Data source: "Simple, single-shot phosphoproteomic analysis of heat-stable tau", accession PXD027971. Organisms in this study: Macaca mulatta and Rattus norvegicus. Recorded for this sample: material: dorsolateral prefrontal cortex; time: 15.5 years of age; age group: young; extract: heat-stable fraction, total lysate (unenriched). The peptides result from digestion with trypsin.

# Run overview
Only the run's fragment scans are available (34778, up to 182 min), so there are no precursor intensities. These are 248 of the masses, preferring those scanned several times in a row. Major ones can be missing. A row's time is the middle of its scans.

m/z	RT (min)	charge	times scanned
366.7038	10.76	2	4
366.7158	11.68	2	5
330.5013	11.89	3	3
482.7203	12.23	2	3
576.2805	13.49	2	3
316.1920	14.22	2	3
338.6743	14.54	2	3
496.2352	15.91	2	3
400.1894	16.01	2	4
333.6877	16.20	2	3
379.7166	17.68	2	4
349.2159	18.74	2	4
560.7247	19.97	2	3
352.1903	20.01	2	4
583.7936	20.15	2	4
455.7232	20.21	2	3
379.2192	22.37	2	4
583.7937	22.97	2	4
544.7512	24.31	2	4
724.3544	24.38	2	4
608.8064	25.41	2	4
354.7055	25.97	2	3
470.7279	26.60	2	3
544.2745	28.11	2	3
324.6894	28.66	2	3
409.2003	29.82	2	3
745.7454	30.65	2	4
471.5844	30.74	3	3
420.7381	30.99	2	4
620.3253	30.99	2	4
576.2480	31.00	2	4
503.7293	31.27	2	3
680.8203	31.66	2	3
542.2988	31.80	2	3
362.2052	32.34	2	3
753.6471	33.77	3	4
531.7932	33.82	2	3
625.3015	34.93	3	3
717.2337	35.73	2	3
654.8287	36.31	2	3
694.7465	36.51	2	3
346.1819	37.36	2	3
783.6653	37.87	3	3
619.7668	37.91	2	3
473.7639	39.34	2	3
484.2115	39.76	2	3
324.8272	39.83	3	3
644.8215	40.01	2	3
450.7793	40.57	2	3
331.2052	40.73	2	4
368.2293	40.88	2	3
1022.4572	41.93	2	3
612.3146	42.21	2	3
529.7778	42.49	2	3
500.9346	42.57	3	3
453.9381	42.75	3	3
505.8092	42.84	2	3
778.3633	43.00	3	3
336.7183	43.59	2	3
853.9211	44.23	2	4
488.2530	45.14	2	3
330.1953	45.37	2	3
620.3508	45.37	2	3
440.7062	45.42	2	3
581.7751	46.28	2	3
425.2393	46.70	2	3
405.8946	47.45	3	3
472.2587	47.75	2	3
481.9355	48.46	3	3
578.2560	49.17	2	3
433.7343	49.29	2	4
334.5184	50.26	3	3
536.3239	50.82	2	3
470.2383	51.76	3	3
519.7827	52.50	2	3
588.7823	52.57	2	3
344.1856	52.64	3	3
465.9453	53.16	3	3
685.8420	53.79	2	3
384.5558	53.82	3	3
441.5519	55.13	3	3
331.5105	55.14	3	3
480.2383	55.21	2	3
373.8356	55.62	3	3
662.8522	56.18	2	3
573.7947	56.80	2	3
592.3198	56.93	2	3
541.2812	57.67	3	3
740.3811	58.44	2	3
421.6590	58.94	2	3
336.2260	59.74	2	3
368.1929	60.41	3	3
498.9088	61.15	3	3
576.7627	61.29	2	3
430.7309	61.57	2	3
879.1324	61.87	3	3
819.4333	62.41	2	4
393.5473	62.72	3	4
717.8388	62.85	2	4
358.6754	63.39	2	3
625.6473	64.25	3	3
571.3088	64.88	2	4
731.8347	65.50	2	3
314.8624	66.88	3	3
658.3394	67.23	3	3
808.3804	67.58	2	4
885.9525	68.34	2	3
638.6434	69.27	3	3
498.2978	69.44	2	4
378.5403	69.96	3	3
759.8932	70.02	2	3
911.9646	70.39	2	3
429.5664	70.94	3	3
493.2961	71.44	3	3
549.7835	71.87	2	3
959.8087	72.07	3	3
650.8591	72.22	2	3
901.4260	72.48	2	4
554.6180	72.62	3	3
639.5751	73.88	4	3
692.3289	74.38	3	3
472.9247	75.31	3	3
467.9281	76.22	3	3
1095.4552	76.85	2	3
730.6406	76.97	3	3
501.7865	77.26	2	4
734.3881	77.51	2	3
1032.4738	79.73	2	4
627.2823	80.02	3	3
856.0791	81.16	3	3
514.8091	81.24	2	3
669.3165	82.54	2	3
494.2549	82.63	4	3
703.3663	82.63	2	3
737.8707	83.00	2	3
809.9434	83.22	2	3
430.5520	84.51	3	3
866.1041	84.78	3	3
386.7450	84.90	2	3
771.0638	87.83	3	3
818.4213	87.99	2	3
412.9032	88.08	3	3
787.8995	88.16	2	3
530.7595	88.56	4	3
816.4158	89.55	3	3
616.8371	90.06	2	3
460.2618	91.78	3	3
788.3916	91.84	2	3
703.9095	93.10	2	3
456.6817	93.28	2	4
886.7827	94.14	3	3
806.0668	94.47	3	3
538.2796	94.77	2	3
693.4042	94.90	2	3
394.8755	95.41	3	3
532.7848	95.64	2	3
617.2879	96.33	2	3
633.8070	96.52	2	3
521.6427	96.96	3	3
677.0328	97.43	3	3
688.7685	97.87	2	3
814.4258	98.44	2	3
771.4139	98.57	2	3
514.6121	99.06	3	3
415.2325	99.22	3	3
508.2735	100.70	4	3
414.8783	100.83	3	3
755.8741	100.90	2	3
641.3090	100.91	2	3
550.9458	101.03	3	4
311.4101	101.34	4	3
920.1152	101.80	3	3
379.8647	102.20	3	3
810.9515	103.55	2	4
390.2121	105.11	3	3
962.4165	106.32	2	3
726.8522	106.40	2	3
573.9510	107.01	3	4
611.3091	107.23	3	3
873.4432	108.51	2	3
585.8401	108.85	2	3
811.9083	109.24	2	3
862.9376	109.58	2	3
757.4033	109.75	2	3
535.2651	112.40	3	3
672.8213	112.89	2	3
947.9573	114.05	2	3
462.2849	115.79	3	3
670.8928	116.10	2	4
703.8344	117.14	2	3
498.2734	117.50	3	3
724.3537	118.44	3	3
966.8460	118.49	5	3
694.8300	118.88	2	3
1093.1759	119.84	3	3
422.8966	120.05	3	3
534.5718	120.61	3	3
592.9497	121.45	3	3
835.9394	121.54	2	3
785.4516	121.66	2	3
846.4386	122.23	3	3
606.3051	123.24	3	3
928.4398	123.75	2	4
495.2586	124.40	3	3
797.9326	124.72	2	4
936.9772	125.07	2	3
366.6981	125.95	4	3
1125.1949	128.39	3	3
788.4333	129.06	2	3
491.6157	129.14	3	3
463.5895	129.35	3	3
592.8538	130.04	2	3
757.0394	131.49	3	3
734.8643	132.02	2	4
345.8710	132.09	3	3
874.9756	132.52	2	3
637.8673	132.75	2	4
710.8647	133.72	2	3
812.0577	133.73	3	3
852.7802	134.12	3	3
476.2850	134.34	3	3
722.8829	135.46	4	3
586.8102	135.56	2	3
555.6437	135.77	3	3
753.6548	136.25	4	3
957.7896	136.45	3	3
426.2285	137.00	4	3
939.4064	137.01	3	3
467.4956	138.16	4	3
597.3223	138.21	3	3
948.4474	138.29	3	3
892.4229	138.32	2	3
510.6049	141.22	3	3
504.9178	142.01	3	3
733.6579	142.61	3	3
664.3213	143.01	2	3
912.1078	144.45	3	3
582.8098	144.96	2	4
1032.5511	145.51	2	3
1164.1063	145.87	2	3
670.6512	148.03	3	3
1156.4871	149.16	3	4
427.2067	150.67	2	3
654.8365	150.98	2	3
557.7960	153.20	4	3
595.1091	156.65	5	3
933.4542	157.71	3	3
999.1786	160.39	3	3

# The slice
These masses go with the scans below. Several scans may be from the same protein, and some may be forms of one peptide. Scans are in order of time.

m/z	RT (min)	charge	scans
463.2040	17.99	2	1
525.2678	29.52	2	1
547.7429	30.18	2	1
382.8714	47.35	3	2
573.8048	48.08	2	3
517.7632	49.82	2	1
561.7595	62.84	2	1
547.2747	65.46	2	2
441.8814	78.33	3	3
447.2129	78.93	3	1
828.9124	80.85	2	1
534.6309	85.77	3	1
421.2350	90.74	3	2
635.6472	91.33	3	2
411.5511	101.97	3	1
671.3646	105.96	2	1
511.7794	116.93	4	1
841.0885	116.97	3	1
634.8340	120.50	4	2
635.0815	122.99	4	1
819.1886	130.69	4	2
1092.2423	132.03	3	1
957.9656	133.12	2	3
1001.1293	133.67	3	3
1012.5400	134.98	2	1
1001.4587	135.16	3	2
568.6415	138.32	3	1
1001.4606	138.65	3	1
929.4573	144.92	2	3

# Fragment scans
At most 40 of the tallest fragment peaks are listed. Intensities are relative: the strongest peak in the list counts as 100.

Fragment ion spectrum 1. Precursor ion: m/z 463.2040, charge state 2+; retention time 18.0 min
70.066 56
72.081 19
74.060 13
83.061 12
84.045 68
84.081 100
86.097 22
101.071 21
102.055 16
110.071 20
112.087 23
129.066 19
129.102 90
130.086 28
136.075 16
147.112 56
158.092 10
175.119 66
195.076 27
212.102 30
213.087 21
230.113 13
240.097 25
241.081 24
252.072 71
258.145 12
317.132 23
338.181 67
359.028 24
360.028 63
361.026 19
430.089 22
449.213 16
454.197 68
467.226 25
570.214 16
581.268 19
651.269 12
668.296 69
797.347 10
Explained peaks:
175.119 y(1)+
338.181 y(2)+
467.226 y(3)+
581.268 y(4)+
668.296 y(5)+
797.347 y(6)+
158.092 y(1)-NH3+
449.213 y(3)-H2O+
651.269 y(5)-NH3+
240.097 b(2)-H2O+
241.081 b(2)-NH3+
570.214 b(5)-H2O+
101.071 a(1)+
230.113 a(2)+
454.197 prec-H2O++
84.045 imm E-H2O
102.055 imm E
112.087 imm R-NH3
136.075 imm Y
Peptide call: QESNEYR, probability 99%
From: Vimentin (VIM, G7N1N6)

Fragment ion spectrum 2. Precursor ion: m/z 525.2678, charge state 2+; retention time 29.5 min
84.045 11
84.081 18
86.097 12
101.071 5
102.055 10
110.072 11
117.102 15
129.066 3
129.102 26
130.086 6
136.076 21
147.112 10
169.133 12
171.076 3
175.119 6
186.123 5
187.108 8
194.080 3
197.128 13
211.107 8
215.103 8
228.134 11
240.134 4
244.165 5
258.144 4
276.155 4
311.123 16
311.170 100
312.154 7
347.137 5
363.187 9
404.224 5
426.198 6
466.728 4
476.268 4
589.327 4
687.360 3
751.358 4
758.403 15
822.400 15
Explained peaks:
147.112 y(1)+
276.155 y(2)+
363.187 y(3)+
476.268 y(4)+
751.358 y(6)+
822.400 y(7)+
228.134 b(2)+
129.102 y(1)-H2O+
130.086 y(1)-NH3+
258.144 y(2)-H2O+
758.403 y(7)-CH4SO+
466.728 y(8)-H2O++
211.107 b(2)-NH3+
347.137 int. QAM(ox)
84.045 imm E-H2O
84.081 imm K-NH3
86.097 imm L/I
101.071 imm Q
102.055 imm E
Peptide call: VQAM(ox)QISEK, probability 99%
From: Protein CDV3 homolog isoform b (CDV3, F7HMA2)

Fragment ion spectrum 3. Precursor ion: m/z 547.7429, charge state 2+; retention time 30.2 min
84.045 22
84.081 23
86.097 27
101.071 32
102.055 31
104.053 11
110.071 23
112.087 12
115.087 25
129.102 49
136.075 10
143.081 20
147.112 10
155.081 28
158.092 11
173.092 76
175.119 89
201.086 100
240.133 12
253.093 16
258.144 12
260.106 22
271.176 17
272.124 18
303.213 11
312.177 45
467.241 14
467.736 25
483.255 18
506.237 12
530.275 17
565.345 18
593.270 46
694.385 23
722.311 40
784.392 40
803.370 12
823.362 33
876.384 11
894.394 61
Explained peaks:
175.119 y(1)+
506.237 y(4)+
593.270 y(5)+
722.311 y(6)+
823.362 y(7)+
894.394 y(8)+
201.086 b(2)+
272.124 b(3)+
158.092 y(1)-NH3+
876.384 y(8)-H2O+
173.092 a(2)+
84.045 imm E-H2O
102.055 imm E
104.053 imm M
112.087 imm R-NH3
Peptide call: AEATESAMER, probability 99%
From: Heterogeneous nuclear ribonucleoproteins A2/B1 (Hnrnpa2b1, A0ABK0KZ59, Rattus norvegicus)

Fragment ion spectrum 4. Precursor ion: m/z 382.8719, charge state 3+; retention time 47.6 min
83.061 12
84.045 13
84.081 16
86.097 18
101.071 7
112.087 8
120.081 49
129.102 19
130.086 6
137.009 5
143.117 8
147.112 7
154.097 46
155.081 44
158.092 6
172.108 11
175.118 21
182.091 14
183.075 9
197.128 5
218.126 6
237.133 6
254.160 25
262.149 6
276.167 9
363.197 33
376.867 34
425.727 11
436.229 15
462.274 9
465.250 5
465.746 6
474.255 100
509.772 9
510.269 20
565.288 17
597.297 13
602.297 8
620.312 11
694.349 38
Explained peaks:
175.118 y(1)+
276.167 y(2)+
363.197 y(3)+
510.269 y(4)+
597.297 y(5)+
694.349 y(6)+
425.727 y(7)++
474.255 y(8)++
509.772 y(9)++
158.092 y(1)-NH3+
465.250 y(8)-H2O++
465.746 y(8)-NH3++
182.091 b(2)-H2O+
183.075 b(2)-NH3+
218.126 b(4)-H2O++
620.312 b(6)-NH3+
101.071 a(1)+
172.108 a(2)+
376.867 prec-H2O+++
254.160 int. PR
84.045 imm Q-NH3
112.087 imm R-NH3
120.081 imm F
Peptide call: QAPRPSFSTR, probability 99%
From: N-deacetylase and N-sulfotransferase 1 (NDST1, F6PL92)

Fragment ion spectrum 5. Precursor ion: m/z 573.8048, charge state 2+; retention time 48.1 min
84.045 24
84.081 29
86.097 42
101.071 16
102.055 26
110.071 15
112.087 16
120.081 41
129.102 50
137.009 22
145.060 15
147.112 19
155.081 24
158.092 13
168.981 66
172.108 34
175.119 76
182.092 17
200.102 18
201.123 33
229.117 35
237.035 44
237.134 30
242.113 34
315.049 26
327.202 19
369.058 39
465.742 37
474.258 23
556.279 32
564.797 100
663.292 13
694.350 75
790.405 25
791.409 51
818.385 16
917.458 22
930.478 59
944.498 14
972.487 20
The same neutral mass as scan 4, in a different charge state and at about the same time. Recurring here: scan 4's y(1)+, y(6)+ and y(8)++.
Explained peaks:
175.119 y(1)+
694.350 y(6)+
474.258 y(8)++
200.102 b(2)+
972.487 b(9)+
158.092 y(1)-NH3+
930.478 y(8)-NH3+
465.742 y(8)-NH3++
182.092 b(2)-H2O+
101.071 a(1)+
172.108 a(2)+
944.498 a(9)+
564.797 prec-H2O++
84.045 imm Q-NH3
112.087 imm R-NH3
120.081 imm F
Peptide call: QAPRPSFSTR, probability 90%
From: N-deacetylase and N-sulfotransferase 1 (NDST1, F6PL92)

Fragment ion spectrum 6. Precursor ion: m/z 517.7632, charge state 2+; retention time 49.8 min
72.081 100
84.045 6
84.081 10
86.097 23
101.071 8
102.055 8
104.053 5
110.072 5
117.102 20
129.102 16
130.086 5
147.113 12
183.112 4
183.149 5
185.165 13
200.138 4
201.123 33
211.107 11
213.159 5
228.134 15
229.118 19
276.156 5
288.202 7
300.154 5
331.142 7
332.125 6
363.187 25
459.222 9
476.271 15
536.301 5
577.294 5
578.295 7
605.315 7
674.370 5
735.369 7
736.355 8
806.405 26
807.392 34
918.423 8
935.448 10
Compared with scan 2, this peptide measures about 15.01 Da lighter. Shared peaks include that scan's b(2)+, y(1)+, y(2)+, y(3)+ and y(4)+. Shifted by that mass: that scan's y(6)+ to 736.355, y(7)+ to 807.392.
Explained peaks:
147.113 y(1)+
276.156 y(2)+
363.187 y(3)+
476.271 y(4)+
605.315 y(5)+
736.355 y(6)+
807.392 y(7)+
935.448 y(8)+
228.134 b(2)+
129.102 y(1)-H2O+
130.086 y(1)-NH3+
918.423 y(8)-NH3+
459.222 y(8)-H2O++
211.107 b(2)-NH3+
200.138 a(2)+
183.112 int. IS-H2O
201.123 int. IS
331.142 int. QAM
332.125 int. AMQ(deam)
72.081 imm V
84.045 imm E-H2O
84.081 imm K-NH3
86.097 imm L/I
101.071 imm Q
102.055 imm E
104.053 imm M
Peptide call: VQAMQ(deam)ISEK, probability 90%
From: Protein CDV3 homolog isoform b (CDV3, F7HMA2)

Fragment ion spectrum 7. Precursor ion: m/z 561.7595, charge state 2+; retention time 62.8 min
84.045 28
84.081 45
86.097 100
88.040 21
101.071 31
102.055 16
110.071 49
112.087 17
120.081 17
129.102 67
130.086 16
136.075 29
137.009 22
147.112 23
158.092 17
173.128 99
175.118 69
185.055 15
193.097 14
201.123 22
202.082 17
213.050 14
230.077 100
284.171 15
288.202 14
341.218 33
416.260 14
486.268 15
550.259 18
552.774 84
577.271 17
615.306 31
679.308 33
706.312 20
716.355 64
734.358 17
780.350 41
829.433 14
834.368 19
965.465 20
Explained peaks:
175.118 y(1)+
550.259 y(4)+
679.308 y(5)+
780.350 y(6)+
230.077 b(2)+
158.092 y(1)-NH3+
486.268 y(4)-CH4SO+
615.306 y(5)-CH4SO+
716.355 y(6)-CH4SO+
829.433 y(7)-CH4SO+
213.050 b(2)-NH3+
88.040 a(1)+
202.082 a(2)+
84.045 imm E-H2O
86.097 imm L/I
102.055 imm E
112.087 imm R-NH3
Peptide call: DNLTEDIM(ox)R, probability 99%
From: Vimentin (VIM, G7N1N6)
Another precursor seems to contribute: RGFSEEQLR, 2+, precursor 561.29. Ions: y(2)+ 288.202, y(3)+ 416.260, b(5)+ 577.271, b(6)+ 706.312, b(7)+ 834.368, y(8)+ 965.465

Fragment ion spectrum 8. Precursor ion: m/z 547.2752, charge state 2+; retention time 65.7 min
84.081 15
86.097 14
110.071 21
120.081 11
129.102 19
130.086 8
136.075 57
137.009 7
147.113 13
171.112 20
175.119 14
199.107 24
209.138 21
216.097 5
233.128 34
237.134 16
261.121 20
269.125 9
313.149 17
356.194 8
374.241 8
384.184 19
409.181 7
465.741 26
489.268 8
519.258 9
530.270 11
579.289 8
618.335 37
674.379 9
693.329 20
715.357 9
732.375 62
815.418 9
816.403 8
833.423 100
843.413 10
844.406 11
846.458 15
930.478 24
Explained peaks:
175.119 y(1)+
618.335 y(6)+
732.375 y(7)+
833.423 y(8)+
930.478 y(9)+
465.741 y(9)++
261.121 b(2)+
530.270 y(5)-NH3+
715.357 y(7)-NH3+
815.418 y(8)-H2O+
816.403 y(8)-NH3+
233.128 a(2)+
171.112 int. PT-CO
199.107 int. PT
216.097 int. TN
313.149 int. PTN
384.184 int. PTNA
120.081 imm F
136.075 imm Y
Peptide call: YPTNAPGAFR, probability 99%
From: N-deacetylase and N-sulfotransferase 1 (NDST1, F6PL92)
Another precursor seems to contribute: HVGDLGNVTAGKDGVAK, 3+, precursor 546.63. Ions: y(1)+ 147.113, b(2)+ 237.134, y(4)+ 374.241, b(4)+ 409.181, y(5)+ 489.268, b(6)+ 579.289, y(7)+ 674.379, b(7)+ 693.329

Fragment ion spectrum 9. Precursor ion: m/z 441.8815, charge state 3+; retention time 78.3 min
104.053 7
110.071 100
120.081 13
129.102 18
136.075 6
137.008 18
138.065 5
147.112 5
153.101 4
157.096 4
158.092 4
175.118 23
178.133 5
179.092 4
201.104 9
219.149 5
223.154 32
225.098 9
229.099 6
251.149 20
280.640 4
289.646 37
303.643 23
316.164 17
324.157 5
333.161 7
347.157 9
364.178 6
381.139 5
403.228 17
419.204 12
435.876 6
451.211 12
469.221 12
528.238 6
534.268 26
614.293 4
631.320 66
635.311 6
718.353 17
Explained peaks:
175.118 y(1)+
403.228 y(3)+
534.268 y(4)+
631.320 y(5)+
316.164 y(5)++
718.353 y(6)+
251.149 b(2)+
469.221 b(4)+
303.643 b(5)++
347.157 b(6)++
158.092 y(1)-NH3+
614.293 y(5)-NH3+
419.204 y(7)-H2O++
528.238 y(9)-H2O++
364.178 b(3)-H2O+
451.211 b(4)-H2O+
223.154 a(2)+
435.876 prec-H2O+++
201.104 int. PM-CO
225.098 int. SH
229.099 int. PM
104.053 imm M
110.071 imm H
Peptide call: HIMSHSPMVER, probability 99%
From: N-deacetylase and N-sulfotransferase 1 (NDST1, F6PL92)

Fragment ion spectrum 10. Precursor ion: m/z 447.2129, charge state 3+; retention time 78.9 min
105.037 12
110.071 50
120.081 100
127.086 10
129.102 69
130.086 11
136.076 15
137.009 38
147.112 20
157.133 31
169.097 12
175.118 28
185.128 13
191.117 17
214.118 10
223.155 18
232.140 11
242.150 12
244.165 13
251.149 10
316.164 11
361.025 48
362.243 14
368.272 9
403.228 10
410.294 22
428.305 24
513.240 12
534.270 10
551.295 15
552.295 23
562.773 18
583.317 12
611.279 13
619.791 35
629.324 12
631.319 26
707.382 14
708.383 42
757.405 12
Relative to scan 9, this peptide measures about 15.99 Da heavier. Shared peaks include that scan's b(2)+, y(1)+, y(3)+, y(4)+, y(5)+ and y(5)++.
Explained peaks:
175.118 y(1)+
403.228 y(3)+
534.270 y(4)+
631.319 y(5)+
316.164 y(5)++
251.149 b(2)+
223.155 a(2)+
110.071 imm H
Peptide call: HIM(ox)SHSPMVER, probability 99%
From: N-deacetylase and N-sulfotransferase 1 (NDST1, F6PL92)

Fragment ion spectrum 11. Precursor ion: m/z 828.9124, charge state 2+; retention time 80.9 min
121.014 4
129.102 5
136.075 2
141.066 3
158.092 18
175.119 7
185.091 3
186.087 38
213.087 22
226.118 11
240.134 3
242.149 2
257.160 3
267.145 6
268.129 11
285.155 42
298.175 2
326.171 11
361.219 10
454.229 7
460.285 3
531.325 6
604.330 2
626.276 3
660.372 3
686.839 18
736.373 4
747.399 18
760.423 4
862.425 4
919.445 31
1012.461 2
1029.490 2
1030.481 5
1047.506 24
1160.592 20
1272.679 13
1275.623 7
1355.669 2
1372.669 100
Explained peaks:
175.119 y(1)+
361.219 y(3)+
460.285 y(4)+
531.325 y(5)+
660.372 y(6)+
747.399 y(7)+
862.425 y(8)+
919.445 y(9)+
1047.506 y(10)+
1160.592 y(11)+
1275.623 y(12)+
1372.669 y(13)+
686.839 y(13)++
736.373 y(14)++
186.087 b(2)+
285.155 b(3)+
1029.490 y(10)-H2O+
1030.481 y(10)-NH3+
267.145 b(3)-H2O+
268.129 b(3)-NH3+
158.092 a(2)+
257.160 a(3)+
185.091 int. PD-CO
213.087 int. PD
242.149 int. IQ
326.171 int. PDI
454.229 int. PDIQ
626.276 int. PDIQGD
Peptide call: NAVPDIQGDSEAVSVR, probability 99%
From: cAMP-dependent protein kinase inhibitor (PKIG, F7CBH9)

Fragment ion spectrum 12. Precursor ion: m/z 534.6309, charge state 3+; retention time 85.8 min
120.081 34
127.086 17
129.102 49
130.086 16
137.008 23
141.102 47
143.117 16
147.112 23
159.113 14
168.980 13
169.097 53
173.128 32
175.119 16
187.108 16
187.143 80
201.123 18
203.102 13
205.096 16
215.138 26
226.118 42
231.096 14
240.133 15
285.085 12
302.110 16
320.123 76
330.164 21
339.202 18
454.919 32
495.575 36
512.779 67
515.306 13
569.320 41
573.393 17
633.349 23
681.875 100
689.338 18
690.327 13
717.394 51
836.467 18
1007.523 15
Explained peaks:
175.119 y(1)+
515.306 y(4)+
512.779 y(9)++
569.320 y(10)++
633.349 y(11)++
681.875 y(12)++
454.919 y(12)+++
717.394 y(13)++
169.097 b(2)+
240.133 b(3)+
1007.523 y(9)-NH3+
141.102 a(2)+
339.202 int. PQL
Peptide call: APAPQLPSIPDRSPR, probability 99%
From: N-deacetylase and N-sulfotransferase 1 (NDST1, F6PL92)

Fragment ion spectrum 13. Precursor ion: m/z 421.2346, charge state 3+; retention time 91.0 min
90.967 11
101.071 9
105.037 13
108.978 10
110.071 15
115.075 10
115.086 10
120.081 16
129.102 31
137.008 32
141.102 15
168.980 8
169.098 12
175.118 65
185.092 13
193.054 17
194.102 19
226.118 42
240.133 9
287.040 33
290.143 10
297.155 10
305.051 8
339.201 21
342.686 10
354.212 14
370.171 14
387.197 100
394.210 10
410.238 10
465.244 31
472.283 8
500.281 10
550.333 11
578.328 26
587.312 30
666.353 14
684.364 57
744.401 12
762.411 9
Relative to scan 12, the neutral mass is about 340.19 Da lighter. Recurring here: scan 12's b(2)+, b(3)+ and y(1)+. Shifted by that mass, divided by the ion's charge: scan 12's y(9)++ to 342.686 (y(6)++ here).
Explained peaks:
175.118 y(1)+
290.143 y(2)+
387.197 y(3)+
194.102 y(3)++
500.281 y(4)+
587.312 y(5)+
684.364 y(6)+
342.686 y(6)++
169.098 b(2)+
240.133 b(3)+
465.244 b(5)+
578.328 b(6)+
762.411 b(8)+
370.171 y(3)-NH3+
666.353 y(6)-H2O+
744.401 b(8)-H2O+
141.102 a(2)+
550.333 a(6)+
185.092 int. PS
226.118 int. PQ
297.155 int. APQ
339.201 int. PQL
394.210 int. PAPQ
410.238 int. APQL
101.071 imm Q
Peptide call: APAPQLPSIPDR, probability 99%
From: N-deacetylase and N-sulfotransferase 1 (NDST1, F6PL92)

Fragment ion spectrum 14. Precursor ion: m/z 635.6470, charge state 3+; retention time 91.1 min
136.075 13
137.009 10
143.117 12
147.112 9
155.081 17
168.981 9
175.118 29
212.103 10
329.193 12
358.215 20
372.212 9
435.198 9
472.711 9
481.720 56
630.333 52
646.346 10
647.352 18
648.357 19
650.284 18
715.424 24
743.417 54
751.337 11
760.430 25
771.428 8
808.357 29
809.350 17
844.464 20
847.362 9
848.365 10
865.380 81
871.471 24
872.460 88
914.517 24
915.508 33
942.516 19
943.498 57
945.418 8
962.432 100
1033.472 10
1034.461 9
Explained peaks:
175.118 y(1)+
435.198 y(3)+
650.284 y(5)+
751.337 y(6)+
808.357 y(7)+
865.380 y(8)+
962.432 y(9)+
481.720 y(9)++
1033.472 y(10)+
329.193 b(3)+
630.333 b(6)+
743.417 b(7)+
372.212 b(7)++
872.460 b(8)+
943.498 b(9)+
847.362 y(8)-H2O+
472.711 y(9)-H2O++
155.081 b(2)-H2O+
715.424 a(7)+
844.464 a(8)+
212.103 int. PGG
Peptide call: TARPFGIQ(deam)APGGTSQMER, probability 98%
From: N-deacetylase and N-sulfotransferase 1 (NDST1, F6PL92)

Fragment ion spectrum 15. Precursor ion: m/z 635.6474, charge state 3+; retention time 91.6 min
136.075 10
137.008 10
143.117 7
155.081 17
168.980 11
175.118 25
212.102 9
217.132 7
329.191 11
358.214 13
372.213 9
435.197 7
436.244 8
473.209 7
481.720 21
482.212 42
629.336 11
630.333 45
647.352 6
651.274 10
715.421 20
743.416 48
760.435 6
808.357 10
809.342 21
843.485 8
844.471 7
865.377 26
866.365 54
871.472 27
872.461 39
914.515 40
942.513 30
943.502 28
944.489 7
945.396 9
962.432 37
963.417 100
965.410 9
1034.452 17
The same precursor as scan 14. A modification may sit on another residue here, which would move the fragments between the two sites. Shared peaks include that scan's b(3)+, b(6)+, b(7)+, b(7)++, y(1)+ and y(3)+.
Explained peaks:
175.118 y(1)+
435.197 y(3)+
651.274 y(5)+
809.342 y(7)+
866.365 y(8)+
963.417 y(9)+
482.212 y(9)++
1034.452 y(10)+
329.191 b(3)+
630.333 b(6)+
743.416 b(7)+
372.213 b(7)++
871.472 b(8)+
436.244 b(8)++
942.513 b(9)+
945.396 y(9)-H2O+
473.209 y(9)-H2O++
155.081 b(2)-H2O+
715.421 a(7)+
843.485 a(8)+
914.515 a(9)+
212.102 int. PGG
Peptide call: TARPFGIQAPGGTSQ(deam)MER, probability 95%
From: N-deacetylase and N-sulfotransferase 1 (NDST1, F6PL92)

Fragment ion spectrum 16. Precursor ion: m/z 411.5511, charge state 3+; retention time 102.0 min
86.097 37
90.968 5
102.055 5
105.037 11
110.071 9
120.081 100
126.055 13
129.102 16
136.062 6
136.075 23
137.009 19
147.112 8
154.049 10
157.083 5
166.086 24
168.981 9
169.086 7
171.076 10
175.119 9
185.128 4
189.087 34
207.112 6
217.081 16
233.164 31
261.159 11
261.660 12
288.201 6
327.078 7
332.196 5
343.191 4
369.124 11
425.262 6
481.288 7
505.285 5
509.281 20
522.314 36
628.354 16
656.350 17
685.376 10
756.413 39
Explained peaks:
175.119 y(1)+
288.201 y(2)+
425.262 y(3)+
522.314 y(4)+
261.660 y(4)++
685.376 y(5)+
343.191 y(5)++
756.413 y(6)+
217.081 b(2)+
505.285 y(4)-NH3+
189.087 a(2)+
185.128 int. IA
233.164 int. FI-CO
261.159 int. FI
332.196 int. FIA
86.097 imm L/I
102.055 imm E
110.071 imm H
120.081 imm F
136.075 imm Y
Peptide call: SEFIAYPHLR, probability 99%
From: Cytochrome c oxidase subunit (LOC696956, A0A5F8AMM7)

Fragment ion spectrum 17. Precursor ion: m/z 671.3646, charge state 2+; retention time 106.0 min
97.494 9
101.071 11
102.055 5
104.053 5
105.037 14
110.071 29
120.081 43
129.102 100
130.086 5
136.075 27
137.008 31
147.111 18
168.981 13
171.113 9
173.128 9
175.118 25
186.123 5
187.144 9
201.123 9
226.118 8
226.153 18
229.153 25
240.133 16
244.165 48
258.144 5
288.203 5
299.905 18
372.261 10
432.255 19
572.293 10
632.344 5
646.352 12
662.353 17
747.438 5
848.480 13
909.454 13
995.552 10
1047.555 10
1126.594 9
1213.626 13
Explained peaks:
147.111 y(1)+
244.165 y(2)+
372.261 y(3)+
747.438 y(6)+
848.480 y(7)+
995.552 y(8)+
1126.594 y(9)+
1213.626 y(10)+
129.102 y(1)-H2O+
130.086 y(1)-NH3+
226.153 y(2)-H2O+
662.353 prec-H2O++
102.055 imm E
104.053 imm M
120.081 imm F
Peptide call: KSMFTFVEKPK, probability 99%
From: N-deacetylase and N-sulfotransferase 1 (NDST1, F6PL92)

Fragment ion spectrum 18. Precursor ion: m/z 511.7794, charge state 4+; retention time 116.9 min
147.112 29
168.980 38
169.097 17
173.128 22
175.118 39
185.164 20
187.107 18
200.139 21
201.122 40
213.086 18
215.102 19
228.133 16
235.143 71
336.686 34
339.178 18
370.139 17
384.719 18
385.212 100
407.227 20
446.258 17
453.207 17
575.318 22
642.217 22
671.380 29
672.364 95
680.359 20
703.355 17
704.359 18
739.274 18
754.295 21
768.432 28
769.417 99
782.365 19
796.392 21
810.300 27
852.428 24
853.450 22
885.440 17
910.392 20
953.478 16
Explained peaks:
175.118 y(1)+
672.364 y(6)+
336.686 y(6)++
769.417 y(7)+
385.212 y(7)++
235.143 a(2)+
453.207 int. SEVH
Peptide call: VYSEVHFTLAKPPSVVN(deam)R, probability 60%
From: N-deacetylase and N-sulfotransferase 1 (NDST1, F6PL92), if the peptide is right

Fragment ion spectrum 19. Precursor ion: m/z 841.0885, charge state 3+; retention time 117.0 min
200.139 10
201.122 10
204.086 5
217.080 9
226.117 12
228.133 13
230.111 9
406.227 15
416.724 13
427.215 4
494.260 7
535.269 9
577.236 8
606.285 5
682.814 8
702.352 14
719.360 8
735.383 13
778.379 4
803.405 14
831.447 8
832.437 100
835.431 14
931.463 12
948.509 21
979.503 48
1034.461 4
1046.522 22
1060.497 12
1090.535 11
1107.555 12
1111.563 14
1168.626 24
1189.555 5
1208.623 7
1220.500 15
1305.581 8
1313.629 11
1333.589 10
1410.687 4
Explained peaks:
406.227 y(4)+
535.269 y(5)+
735.383 y(7)+
832.437 y(8)+
416.724 y(8)++
979.503 y(9)+
1107.555 y(10)+
228.133 b(4)++
835.431 b(8)+
948.509 b(9)+
1111.563 b(10)+
1313.629 b(12)+
200.139 y(2)-H2O+
201.122 y(2)-NH3+
1090.535 y(10)-NH3+
217.080 int. DT
226.117 int. PQ
230.111 int. TQ
427.215 int. PSLQ(deam)
606.285 int. PQGPPE
Peptide call: KTPQGPPEIYSDTQFPSLQ(deam)STAK, probability 99%
From: Protein CDV3 homolog isoform b (CDV3, F7HMA2)

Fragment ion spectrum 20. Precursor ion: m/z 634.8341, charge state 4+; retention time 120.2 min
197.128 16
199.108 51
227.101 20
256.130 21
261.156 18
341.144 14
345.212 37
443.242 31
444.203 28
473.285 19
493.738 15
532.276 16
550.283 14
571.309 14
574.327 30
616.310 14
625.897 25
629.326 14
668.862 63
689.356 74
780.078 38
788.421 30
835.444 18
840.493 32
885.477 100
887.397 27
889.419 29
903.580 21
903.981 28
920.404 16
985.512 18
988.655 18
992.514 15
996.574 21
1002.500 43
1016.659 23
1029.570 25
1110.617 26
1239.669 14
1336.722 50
Explained peaks:
345.212 y(3)+
571.309 y(5)+
840.493 y(7)+
996.574 y(9)+
1110.617 y(10)+
1239.669 y(11)+
1336.722 y(12)+
668.862 y(12)++
835.444 y(15)++
903.981 y(16)++
985.512 y(17)++
780.078 y(21)+++
199.108 b(2)+
256.130 int. PAS
341.144 int. PEN
532.276 int. PASLY
629.326 int. PPASLY
Peptide call: TPPASLYHGYLPENGVLRPEPTK, probability 99%
From: N-deacetylase and N-sulfotransferase 1 (NDST1, F6PL92)
Another precursor seems to contribute: GLLSDSMTDVPVDTGVAAR, 3+, precursor 635.32. Ions: y(5)+ 473.285, y(6)+ 574.327, y(7)+ 689.356, y(8)+ 788.421, y(9)+ 885.477, b(9)+ 920.404

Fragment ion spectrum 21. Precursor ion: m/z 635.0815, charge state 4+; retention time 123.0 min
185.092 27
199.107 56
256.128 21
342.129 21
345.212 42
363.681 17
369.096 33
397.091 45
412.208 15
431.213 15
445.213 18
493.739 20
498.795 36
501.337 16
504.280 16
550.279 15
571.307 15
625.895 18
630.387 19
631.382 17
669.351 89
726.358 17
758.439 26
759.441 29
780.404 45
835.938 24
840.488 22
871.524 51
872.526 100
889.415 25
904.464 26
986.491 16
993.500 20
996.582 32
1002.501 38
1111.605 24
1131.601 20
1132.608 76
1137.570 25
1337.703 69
Against scan 20, the neutral mass is about 0.99 Da heavier. Shared peaks include that scan's b(2)+, y(3)+, y(5)+, y(7)+ and y(9)+. Shifted by that mass, divided by the ion's charge: that scan's y(10)+ to 1111.605, y(12)+ to 1337.703, y(12)++ to 669.351, y(15)++ to 835.938, y(16)++ to 904.464.
Explained peaks:
345.212 y(3)+
571.307 y(5)+
840.488 y(7)+
996.582 y(9)+
498.795 y(9)++
1111.605 y(10)+
1337.703 y(12)+
669.351 y(12)++
835.938 y(15)++
904.464 y(16)++
780.404 y(21)+++
199.107 b(2)+
256.128 int. PAS
342.129 int. PEN(deam)
Peptide call: TPPASLYHGYLPEN(deam)GVLRPEPTK, probability 90%
From: N-deacetylase and N-sulfotransferase 1 (NDST1, F6PL92)

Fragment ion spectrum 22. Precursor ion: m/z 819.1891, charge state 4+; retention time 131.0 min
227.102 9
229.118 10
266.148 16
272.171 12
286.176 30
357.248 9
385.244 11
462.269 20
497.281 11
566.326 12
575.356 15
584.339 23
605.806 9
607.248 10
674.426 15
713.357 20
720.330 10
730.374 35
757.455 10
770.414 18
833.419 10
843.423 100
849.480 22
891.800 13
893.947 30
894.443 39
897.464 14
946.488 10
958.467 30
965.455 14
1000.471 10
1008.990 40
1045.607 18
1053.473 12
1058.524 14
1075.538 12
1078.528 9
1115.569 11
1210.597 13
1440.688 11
Explained peaks:
497.281 y(5)+
730.374 y(14)++
843.423 y(16)++
893.947 y(17)++
958.467 y(18)++
1008.990 y(19)++
1058.524 y(20)++
897.464 y(26)+++
286.176 b(3)+
385.244 b(4)+
584.339 b(6)+
849.480 b(9)+
1045.607 b(11)+
1000.471 y(19)-NH3++
566.326 b(6)-H2O+
357.248 a(4)+
227.102 int. PE
266.148 int. APP
462.269 int. PPAPV
575.356 int. PPAPVI
894.443 y(17)++ isotope
Peptide call: TALVQAPPAPVIVTETPEPAMTSGVYRPPGAR, probability 90%
From: Protein CDV3 homolog isoform b (CDV3, F7HMA2)

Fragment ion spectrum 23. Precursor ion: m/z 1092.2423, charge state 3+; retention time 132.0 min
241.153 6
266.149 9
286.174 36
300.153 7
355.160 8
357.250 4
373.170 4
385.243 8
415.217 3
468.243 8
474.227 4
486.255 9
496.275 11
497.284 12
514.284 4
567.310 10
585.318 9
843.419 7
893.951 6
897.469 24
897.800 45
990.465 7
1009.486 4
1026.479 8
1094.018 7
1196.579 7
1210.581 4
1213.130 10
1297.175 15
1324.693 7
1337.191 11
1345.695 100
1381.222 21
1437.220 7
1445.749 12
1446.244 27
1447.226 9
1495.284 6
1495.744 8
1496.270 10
Against scan 22, the neutral mass is about 0.98 Da heavier. The peaks in common include scan 22's b(3)+, b(4)+, y(5)+, y(16)++ and y(17)++. Moved by the same mass: that scan's b(6)+ to 585.318.
Explained peaks:
497.284 y(5)+
843.419 y(16)++
893.951 y(17)++
1213.130 y(23)++
1297.175 y(25)++
1345.695 y(26)++
1381.222 y(27)++
1445.749 y(28)++
1495.284 y(29)++
286.174 b(3)+
385.243 b(4)+
514.284 b(5)+
585.318 b(6)+
1337.191 y(26)-NH3++
1437.220 y(28)-NH3++
496.275 b(5)-H2O+
567.310 b(6)-H2O+
357.250 a(4)+
266.149 int. APP
300.153 int. VQ(deam)A
1446.244 y(28)++ isotope
Peptide call: TALVQ(deam)APPAPVIVTETPEPAMTSGVYRPPGAR, probability 90%
From: Protein CDV3 homolog isoform b (CDV3, F7HMA2)

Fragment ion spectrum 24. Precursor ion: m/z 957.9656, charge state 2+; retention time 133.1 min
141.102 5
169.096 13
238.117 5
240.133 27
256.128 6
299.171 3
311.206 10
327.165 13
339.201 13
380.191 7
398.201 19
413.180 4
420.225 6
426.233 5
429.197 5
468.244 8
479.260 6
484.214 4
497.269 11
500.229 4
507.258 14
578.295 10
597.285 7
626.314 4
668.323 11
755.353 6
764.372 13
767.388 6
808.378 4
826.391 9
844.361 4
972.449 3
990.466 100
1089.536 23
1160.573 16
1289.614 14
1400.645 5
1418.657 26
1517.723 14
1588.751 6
Explained peaks:
420.225 y(3)+
507.258 y(4)+
578.295 y(5)+
764.372 y(6)+
990.466 y(8)+
1089.536 y(9)+
1160.573 y(10)+
1289.614 y(11)+
1418.657 y(12)+
1517.723 y(13)+
1588.751 y(14)+
256.128 b(3)+
327.165 b(4)+
398.201 b(5)+
497.269 b(6)+
626.314 b(7)+
755.353 b(8)+
826.391 b(9)+
972.449 y(8)-H2O+
1400.645 y(12)-H2O+
238.117 b(3)-H2O+
380.191 b(5)-H2O+
479.260 b(6)-H2O+
808.378 b(9)-H2O+
299.171 a(4)+
141.102 int. PA-CO
169.096 int. PA
240.133 int. PAA
339.201 int. PAAV
413.180 int. PEW
429.197 int. AVEE
468.244 int. PAAVE
484.214 int. PEWA
597.285 int. PAAVEE
Peptide call: ASPAAVEEAVPEWASC(cam)LK, probability 98%
From: N-deacetylase and N-sulfotransferase 1 (NDST1, F6PL92)

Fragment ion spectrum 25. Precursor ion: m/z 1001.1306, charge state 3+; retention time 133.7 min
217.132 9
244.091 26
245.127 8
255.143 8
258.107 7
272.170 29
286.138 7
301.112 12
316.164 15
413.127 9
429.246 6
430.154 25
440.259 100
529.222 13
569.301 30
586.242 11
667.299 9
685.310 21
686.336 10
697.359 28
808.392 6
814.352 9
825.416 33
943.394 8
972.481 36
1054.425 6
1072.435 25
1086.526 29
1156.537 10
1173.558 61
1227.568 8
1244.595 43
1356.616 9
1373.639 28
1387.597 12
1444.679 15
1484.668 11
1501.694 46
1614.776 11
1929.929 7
Explained peaks:
272.170 y(2)+
440.259 y(4)+
569.301 y(5)+
697.359 y(6)+
825.416 y(7)+
972.481 y(8)+
1086.526 y(9)+
1173.558 y(10)+
1244.595 y(11)+
1373.639 y(12)+
1444.679 y(13)+
1501.694 y(14)+
1614.776 y(15)+
1929.929 y(18)+
244.091 b(2)+
301.112 b(3)+
430.154 b(4)+
529.222 b(5)+
586.242 b(6)+
685.310 b(7)+
814.352 b(8)+
943.394 b(9)+
1072.435 b(10)+
1387.597 b(13)+
255.143 y(2)-NH3+
808.392 y(7)-NH3+
1156.537 y(10)-NH3+
1227.568 y(11)-NH3+
1356.616 y(12)-NH3+
1484.668 y(14)-NH3+
413.127 b(4)-NH3+
667.299 b(7)-H2O+
1054.425 b(10)-H2O+
217.132 int. PF-CO
245.127 int. PF
258.107 int. QE
286.138 int. GEV
316.164 int. PFA
429.246 int. PFAL
Peptide call: DQGEVGVEEEPFALGAEASNFQQEPAPR, probability 99%
From: N-deacetylase and N-sulfotransferase 1 (NDST1, F6PL92)

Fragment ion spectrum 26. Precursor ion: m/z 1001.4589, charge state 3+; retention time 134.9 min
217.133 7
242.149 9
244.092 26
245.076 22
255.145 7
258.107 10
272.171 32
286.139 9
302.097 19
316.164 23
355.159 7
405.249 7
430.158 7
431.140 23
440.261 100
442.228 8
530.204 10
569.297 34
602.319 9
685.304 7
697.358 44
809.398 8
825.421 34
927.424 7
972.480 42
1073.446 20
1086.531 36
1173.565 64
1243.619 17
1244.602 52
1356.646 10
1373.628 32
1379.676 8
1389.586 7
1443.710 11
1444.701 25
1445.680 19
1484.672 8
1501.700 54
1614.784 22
Relative to scan 25, the neutral mass is about 0.98 Da heavier. The peaks in common include scan 25's y(8)+, y(9)+, y(10)+, y(11)+, y(12)+, y(13)+, y(14)+ and y(15)+. Shifted by that mass: scan 25's b(2)+ to 245.076, b(3)+ to 302.097, b(4)+ to 431.140, b(5)+ to 530.204.
Explained peaks:
272.171 y(2)+
440.261 y(4)+
569.297 y(5)+
697.358 y(6)+
825.421 y(7)+
972.480 y(8)+
1086.531 y(9)+
1173.565 y(10)+
1244.602 y(11)+
1373.628 y(12)+
1444.701 y(13)+
1501.700 y(14)+
1614.784 y(15)+
245.076 b(2)+
302.097 b(3)+
431.140 b(4)+
530.204 b(5)+
255.145 y(2)-NH3+
1484.672 y(14)-NH3+
242.149 int. ALG
258.107 int. QE
286.139 int. GEV
316.164 int. PFA
355.159 int. QEP
Peptide call: DQ(deam)GEVGVEEEPFALGAEASNFQQEPAPR, probability 95%
From: N-deacetylase and N-sulfotransferase 1 (NDST1, F6PL92)

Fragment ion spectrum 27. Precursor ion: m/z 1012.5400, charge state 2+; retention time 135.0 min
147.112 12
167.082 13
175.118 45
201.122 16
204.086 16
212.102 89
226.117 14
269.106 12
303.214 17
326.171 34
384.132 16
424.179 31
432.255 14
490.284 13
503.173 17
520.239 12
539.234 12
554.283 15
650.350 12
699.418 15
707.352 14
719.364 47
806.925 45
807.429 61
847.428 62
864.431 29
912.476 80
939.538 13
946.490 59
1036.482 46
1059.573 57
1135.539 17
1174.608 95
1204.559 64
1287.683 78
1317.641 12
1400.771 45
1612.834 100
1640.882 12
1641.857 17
Explained peaks:
175.118 y(1)+
303.214 y(2)+
432.255 y(3)+
719.364 y(6)+
847.428 y(7)+
946.490 y(8)+
1059.573 y(9)+
1174.608 y(10)+
1287.683 y(11)+
1400.771 y(12)+
1612.834 y(14)+
806.925 y(14)++
912.476 y(16)++
201.122 b(2)+
212.102 int. PN
326.171 int. PDL
424.179 int. PNPD
554.283 int. PDLLD
650.350 int. PNPDLL
807.429 y(14)++ isotope
Peptide call: VTPNPDLLDLVQTADEKR, probability 99%
From: N-deacetylase and N-sulfotransferase 1 (NDST1, F6PL92)

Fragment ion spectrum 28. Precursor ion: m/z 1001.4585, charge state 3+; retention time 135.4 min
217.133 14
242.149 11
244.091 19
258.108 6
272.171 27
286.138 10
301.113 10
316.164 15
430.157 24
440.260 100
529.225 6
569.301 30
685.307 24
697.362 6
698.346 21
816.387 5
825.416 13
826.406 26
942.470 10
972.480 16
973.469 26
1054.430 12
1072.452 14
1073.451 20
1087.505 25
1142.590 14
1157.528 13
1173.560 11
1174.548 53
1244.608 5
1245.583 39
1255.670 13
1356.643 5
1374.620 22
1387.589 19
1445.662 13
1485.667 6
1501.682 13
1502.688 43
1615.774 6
The same precursor as scan 26. A modification may sit on another residue here, which would move the fragments between the two sites. Recurring here: scan 26's y(2)+, y(4)+ and y(5)+.
Explained peaks:
272.171 y(2)+
440.260 y(4)+
569.301 y(5)+
698.346 y(6)+
826.406 y(7)+
973.469 y(8)+
1087.505 y(9)+
1174.548 y(10)+
1245.583 y(11)+
1374.620 y(12)+
1445.662 y(13)+
1502.688 y(14)+
1615.774 y(15)+
244.091 b(2)+
301.113 b(3)+
430.157 b(4)+
529.225 b(5)+
685.307 b(7)+
1072.452 b(10)+
1387.589 b(13)+
1157.528 y(10)-NH3+
1485.667 y(14)-NH3+
1054.430 b(10)-H2O+
1501.682 prec++
242.149 int. ALG
258.108 int. QQ(deam)
286.138 int. GEV
316.164 int. PFA
Peptide call: DQGEVGVEEEPFALGAEASNFQQ(deam)EPAPR, probability 55%; DQGEVGVEEEPFALGAEASNFQ(deam)QEPAPR, probability 30%; DQGEVGVEEEPFALGAEASN(deam)FQQEPAPR, probability 10%
The peaks do not settle the modification site.
From: N-deacetylase and N-sulfotransferase 1 (NDST1, F6PL92)

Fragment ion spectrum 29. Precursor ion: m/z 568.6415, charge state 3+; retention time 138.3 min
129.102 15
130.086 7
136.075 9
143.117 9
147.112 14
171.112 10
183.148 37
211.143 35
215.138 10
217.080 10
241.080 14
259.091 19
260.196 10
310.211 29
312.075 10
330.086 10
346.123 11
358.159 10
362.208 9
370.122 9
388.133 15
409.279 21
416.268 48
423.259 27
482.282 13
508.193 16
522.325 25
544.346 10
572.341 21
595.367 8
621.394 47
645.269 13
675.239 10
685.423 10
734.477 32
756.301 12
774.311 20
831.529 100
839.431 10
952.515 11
Explained peaks:
147.112 y(1)+
260.196 y(2)+
423.259 y(3)+
522.325 y(4)+
621.394 y(5)+
734.477 y(6)+
831.529 y(7)+
416.268 y(7)++
171.112 b(2)+
645.269 b(6)+
774.311 b(7)+
129.102 y(1)-H2O+
130.086 y(1)-NH3+
756.301 b(7)-H2O+
143.117 a(2)+
183.148 int. PL-CO
211.143 int. PL
217.080 int. SE
241.080 int. EE-H2O
259.091 int. EE
310.211 int. VPL
346.123 int. SEE
358.159 int. EEV
362.208 int. VVY
370.122 int. EEE-H2O
388.133 int. EEE
409.279 int. VPLV
572.341 int. PLVVY
685.423 int. PLVVYL
136.075 imm Y
Peptide call: VASEEEEVPLVVYLK, probability 99%
From: N-deacetylase and N-sulfotransferase 1 (NDST1, F6PL92)
Another precursor seems to contribute: LEQEHLLEDIAHVR, 3+, precursor 567.97. Ions: y(4)+ 482.282, y(5)+ 595.367, y(7)+ 839.431, y(8)+ 952.515

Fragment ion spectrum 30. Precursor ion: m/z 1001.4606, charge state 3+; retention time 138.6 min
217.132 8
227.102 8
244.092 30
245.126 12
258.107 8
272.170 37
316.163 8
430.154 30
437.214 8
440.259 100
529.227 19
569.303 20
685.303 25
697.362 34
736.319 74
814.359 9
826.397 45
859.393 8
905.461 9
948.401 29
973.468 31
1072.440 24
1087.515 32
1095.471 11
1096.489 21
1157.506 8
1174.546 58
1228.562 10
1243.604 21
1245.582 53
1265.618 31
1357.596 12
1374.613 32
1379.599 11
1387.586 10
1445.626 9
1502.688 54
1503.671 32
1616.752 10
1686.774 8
The same precursor as scan 26, but 4 min later. A modification may sit on another residue here, which would move the fragments between the two sites. The peaks in common include scan 26's y(2)+, y(4)+, y(5)+ and y(6)+.
Explained peaks:
272.170 y(2)+
440.259 y(4)+
569.303 y(5)+
697.362 y(6)+
826.397 y(7)+
973.468 y(8)+
1087.515 y(9)+
1174.546 y(10)+
1245.582 y(11)+
1374.613 y(12)+
1502.688 y(14)+
244.092 b(2)+
430.154 b(4)+
529.227 b(5)+
685.303 b(7)+
814.359 b(8)+
1072.440 b(10)+
1387.586 b(13)+
1157.506 y(10)-NH3+
1228.562 y(11)-NH3+
1357.596 y(12)-NH3+
217.132 int. PF-CO
227.102 int. EP
245.126 int. PF
258.107 int. Q(deam)Q
316.163 int. PFA
Peptide call: DQGEVGVEEEPFALGAEASNFQ(deam)QEPAPR, probability 98%
From: N-deacetylase and N-sulfotransferase 1 (NDST1, F6PL92)

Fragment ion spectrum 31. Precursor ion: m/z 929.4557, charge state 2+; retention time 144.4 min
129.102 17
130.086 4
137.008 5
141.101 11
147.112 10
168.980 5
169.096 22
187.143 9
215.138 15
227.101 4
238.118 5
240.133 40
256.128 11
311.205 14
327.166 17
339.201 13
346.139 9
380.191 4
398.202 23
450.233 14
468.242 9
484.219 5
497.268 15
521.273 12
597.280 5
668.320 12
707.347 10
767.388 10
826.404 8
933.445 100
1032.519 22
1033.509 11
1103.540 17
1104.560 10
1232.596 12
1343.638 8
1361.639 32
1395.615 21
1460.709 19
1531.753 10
Compared with scan 24, the neutral mass is about 57.02 Da lighter. Recurring here: scan 24's b(3)+, b(4)+, b(5)+, b(6)+ and b(9)+. Moved by the same mass: that scan's y(4)+ to 450.233, y(5)+ to 521.273, y(6)+ to 707.347, y(8)+ to 933.445, y(9)+ to 1032.519.
Explained peaks:
147.112 y(1)+
450.233 y(4)+
521.273 y(5)+
707.347 y(6)+
933.445 y(8)+
1032.519 y(9)+
1103.540 y(10)+
1232.596 y(11)+
1361.639 y(12)+
1460.709 y(13)+
1531.753 y(14)+
256.128 b(3)+
327.166 b(4)+
398.202 b(5)+
497.268 b(6)+
826.404 b(9)+
129.102 y(1)-H2O+
130.086 y(1)-NH3+
1343.638 y(12)-H2O+
238.118 b(3)-H2O+
380.191 b(5)-H2O+
141.101 int. PA-CO
169.096 int. PA
227.101 int. PE
240.133 int. PAA
339.201 int. PAAV
468.242 int. PAAVE
484.219 int. PEWA
Peptide call: ASPAAVEEAVPEWASCLK, probability 98%
From: N-deacetylase and N-sulfotransferase 1 (NDST1, F6PL92)

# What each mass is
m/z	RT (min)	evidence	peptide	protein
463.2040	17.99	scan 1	QESNEYR	VIM
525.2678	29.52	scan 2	VQAM(ox)QISEK	CDV3
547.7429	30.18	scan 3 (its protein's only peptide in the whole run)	AEATESAMER	Hnrnpa2b1 (rests on one peptide)
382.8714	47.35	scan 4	QAPRPSFSTR	NDST1
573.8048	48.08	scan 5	QAPRPSFSTR	NDST1
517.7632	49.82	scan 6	VQAMQ(deam)ISEK	CDV3
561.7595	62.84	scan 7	DNLTEDIM(ox)R	VIM
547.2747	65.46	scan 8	YPTNAPGAFR	NDST1
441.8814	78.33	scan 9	HIMSHSPMVER	NDST1
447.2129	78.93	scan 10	HIM(ox)SHSPMVER	NDST1
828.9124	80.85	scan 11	NAVPDIQGDSEAVSVR	PKIG
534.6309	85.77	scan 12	APAPQLPSIPDRSPR	NDST1
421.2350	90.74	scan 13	APAPQLPSIPDR	NDST1
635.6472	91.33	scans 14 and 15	TARPFGIQ(deam)APGGTSQMER	NDST1
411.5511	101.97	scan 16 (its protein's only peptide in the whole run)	SEFIAYPHLR	Cytochrome c oxidase subunit (A0A5F8AMM7) (rests on one peptide)
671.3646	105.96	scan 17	KSMFTFVEKPK	NDST1
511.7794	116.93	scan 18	VYSEVHFTLAKPPSVVN(deam)R (uncertain)	NDST1, if the peptide is right
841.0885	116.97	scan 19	KTPQGPPEIYSDTQFPSLQ(deam)STAK	CDV3
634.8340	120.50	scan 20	TPPASLYHGYLPENGVLRPEPTK	NDST1
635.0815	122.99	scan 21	TPPASLYHGYLPEN(deam)GVLRPEPTK	NDST1
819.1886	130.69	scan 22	TALVQAPPAPVIVTETPEPAMTSGVYRPPGAR	CDV3
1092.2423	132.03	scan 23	TALVQ(deam)APPAPVIVTETPEPAMTSGVYRPPGAR	CDV3
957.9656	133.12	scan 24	ASPAAVEEAVPEWASC(cam)LK	NDST1
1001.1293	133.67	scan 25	DQGEVGVEEEPFALGAEASNFQQEPAPR	NDST1
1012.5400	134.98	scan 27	VTPNPDLLDLVQTADEKR	NDST1
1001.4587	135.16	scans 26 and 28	DQ(deam)GEVGVEEEPFALGAEASNFQQEPAPR	NDST1
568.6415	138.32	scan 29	VASEEEEVPLVVYLK	NDST1
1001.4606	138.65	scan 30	DQGEVGVEEEPFALGAEASNFQ(deam)QEPAPR	NDST1
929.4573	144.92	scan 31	ASPAAVEEAVPEWASCLK	NDST1

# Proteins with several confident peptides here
- Scans 1 and 7: 2 peptides of Vimentin (VIM, G7N1N6). These scans cover residues 176-184 and 314-320 of its 466 residues.
- Scans 2, 6, 19, 22 and 23: 3 peptides of Protein CDV3 homolog isoform b (CDV3, F7HMA2). These scans cover residues 100-108, 143-174 and 180-202 of its 257 residues.
- Scans 4, 5, 8, 9, 10, 12, 13, 14, 15, 17, 20, 21, 24, 25, 26, 27, 28, 29, 30 and 31: 12 peptides of N-deacetylase and N-sulfotransferase 1 (NDST1, F6PL92). These scans cover residues 261-275, 483-500, 513-527, 531-541, 622-650, 654-681, 684-701, 765-774, 783-805 and 904-913 of its 1141 residues. Scan 18 may belong here too.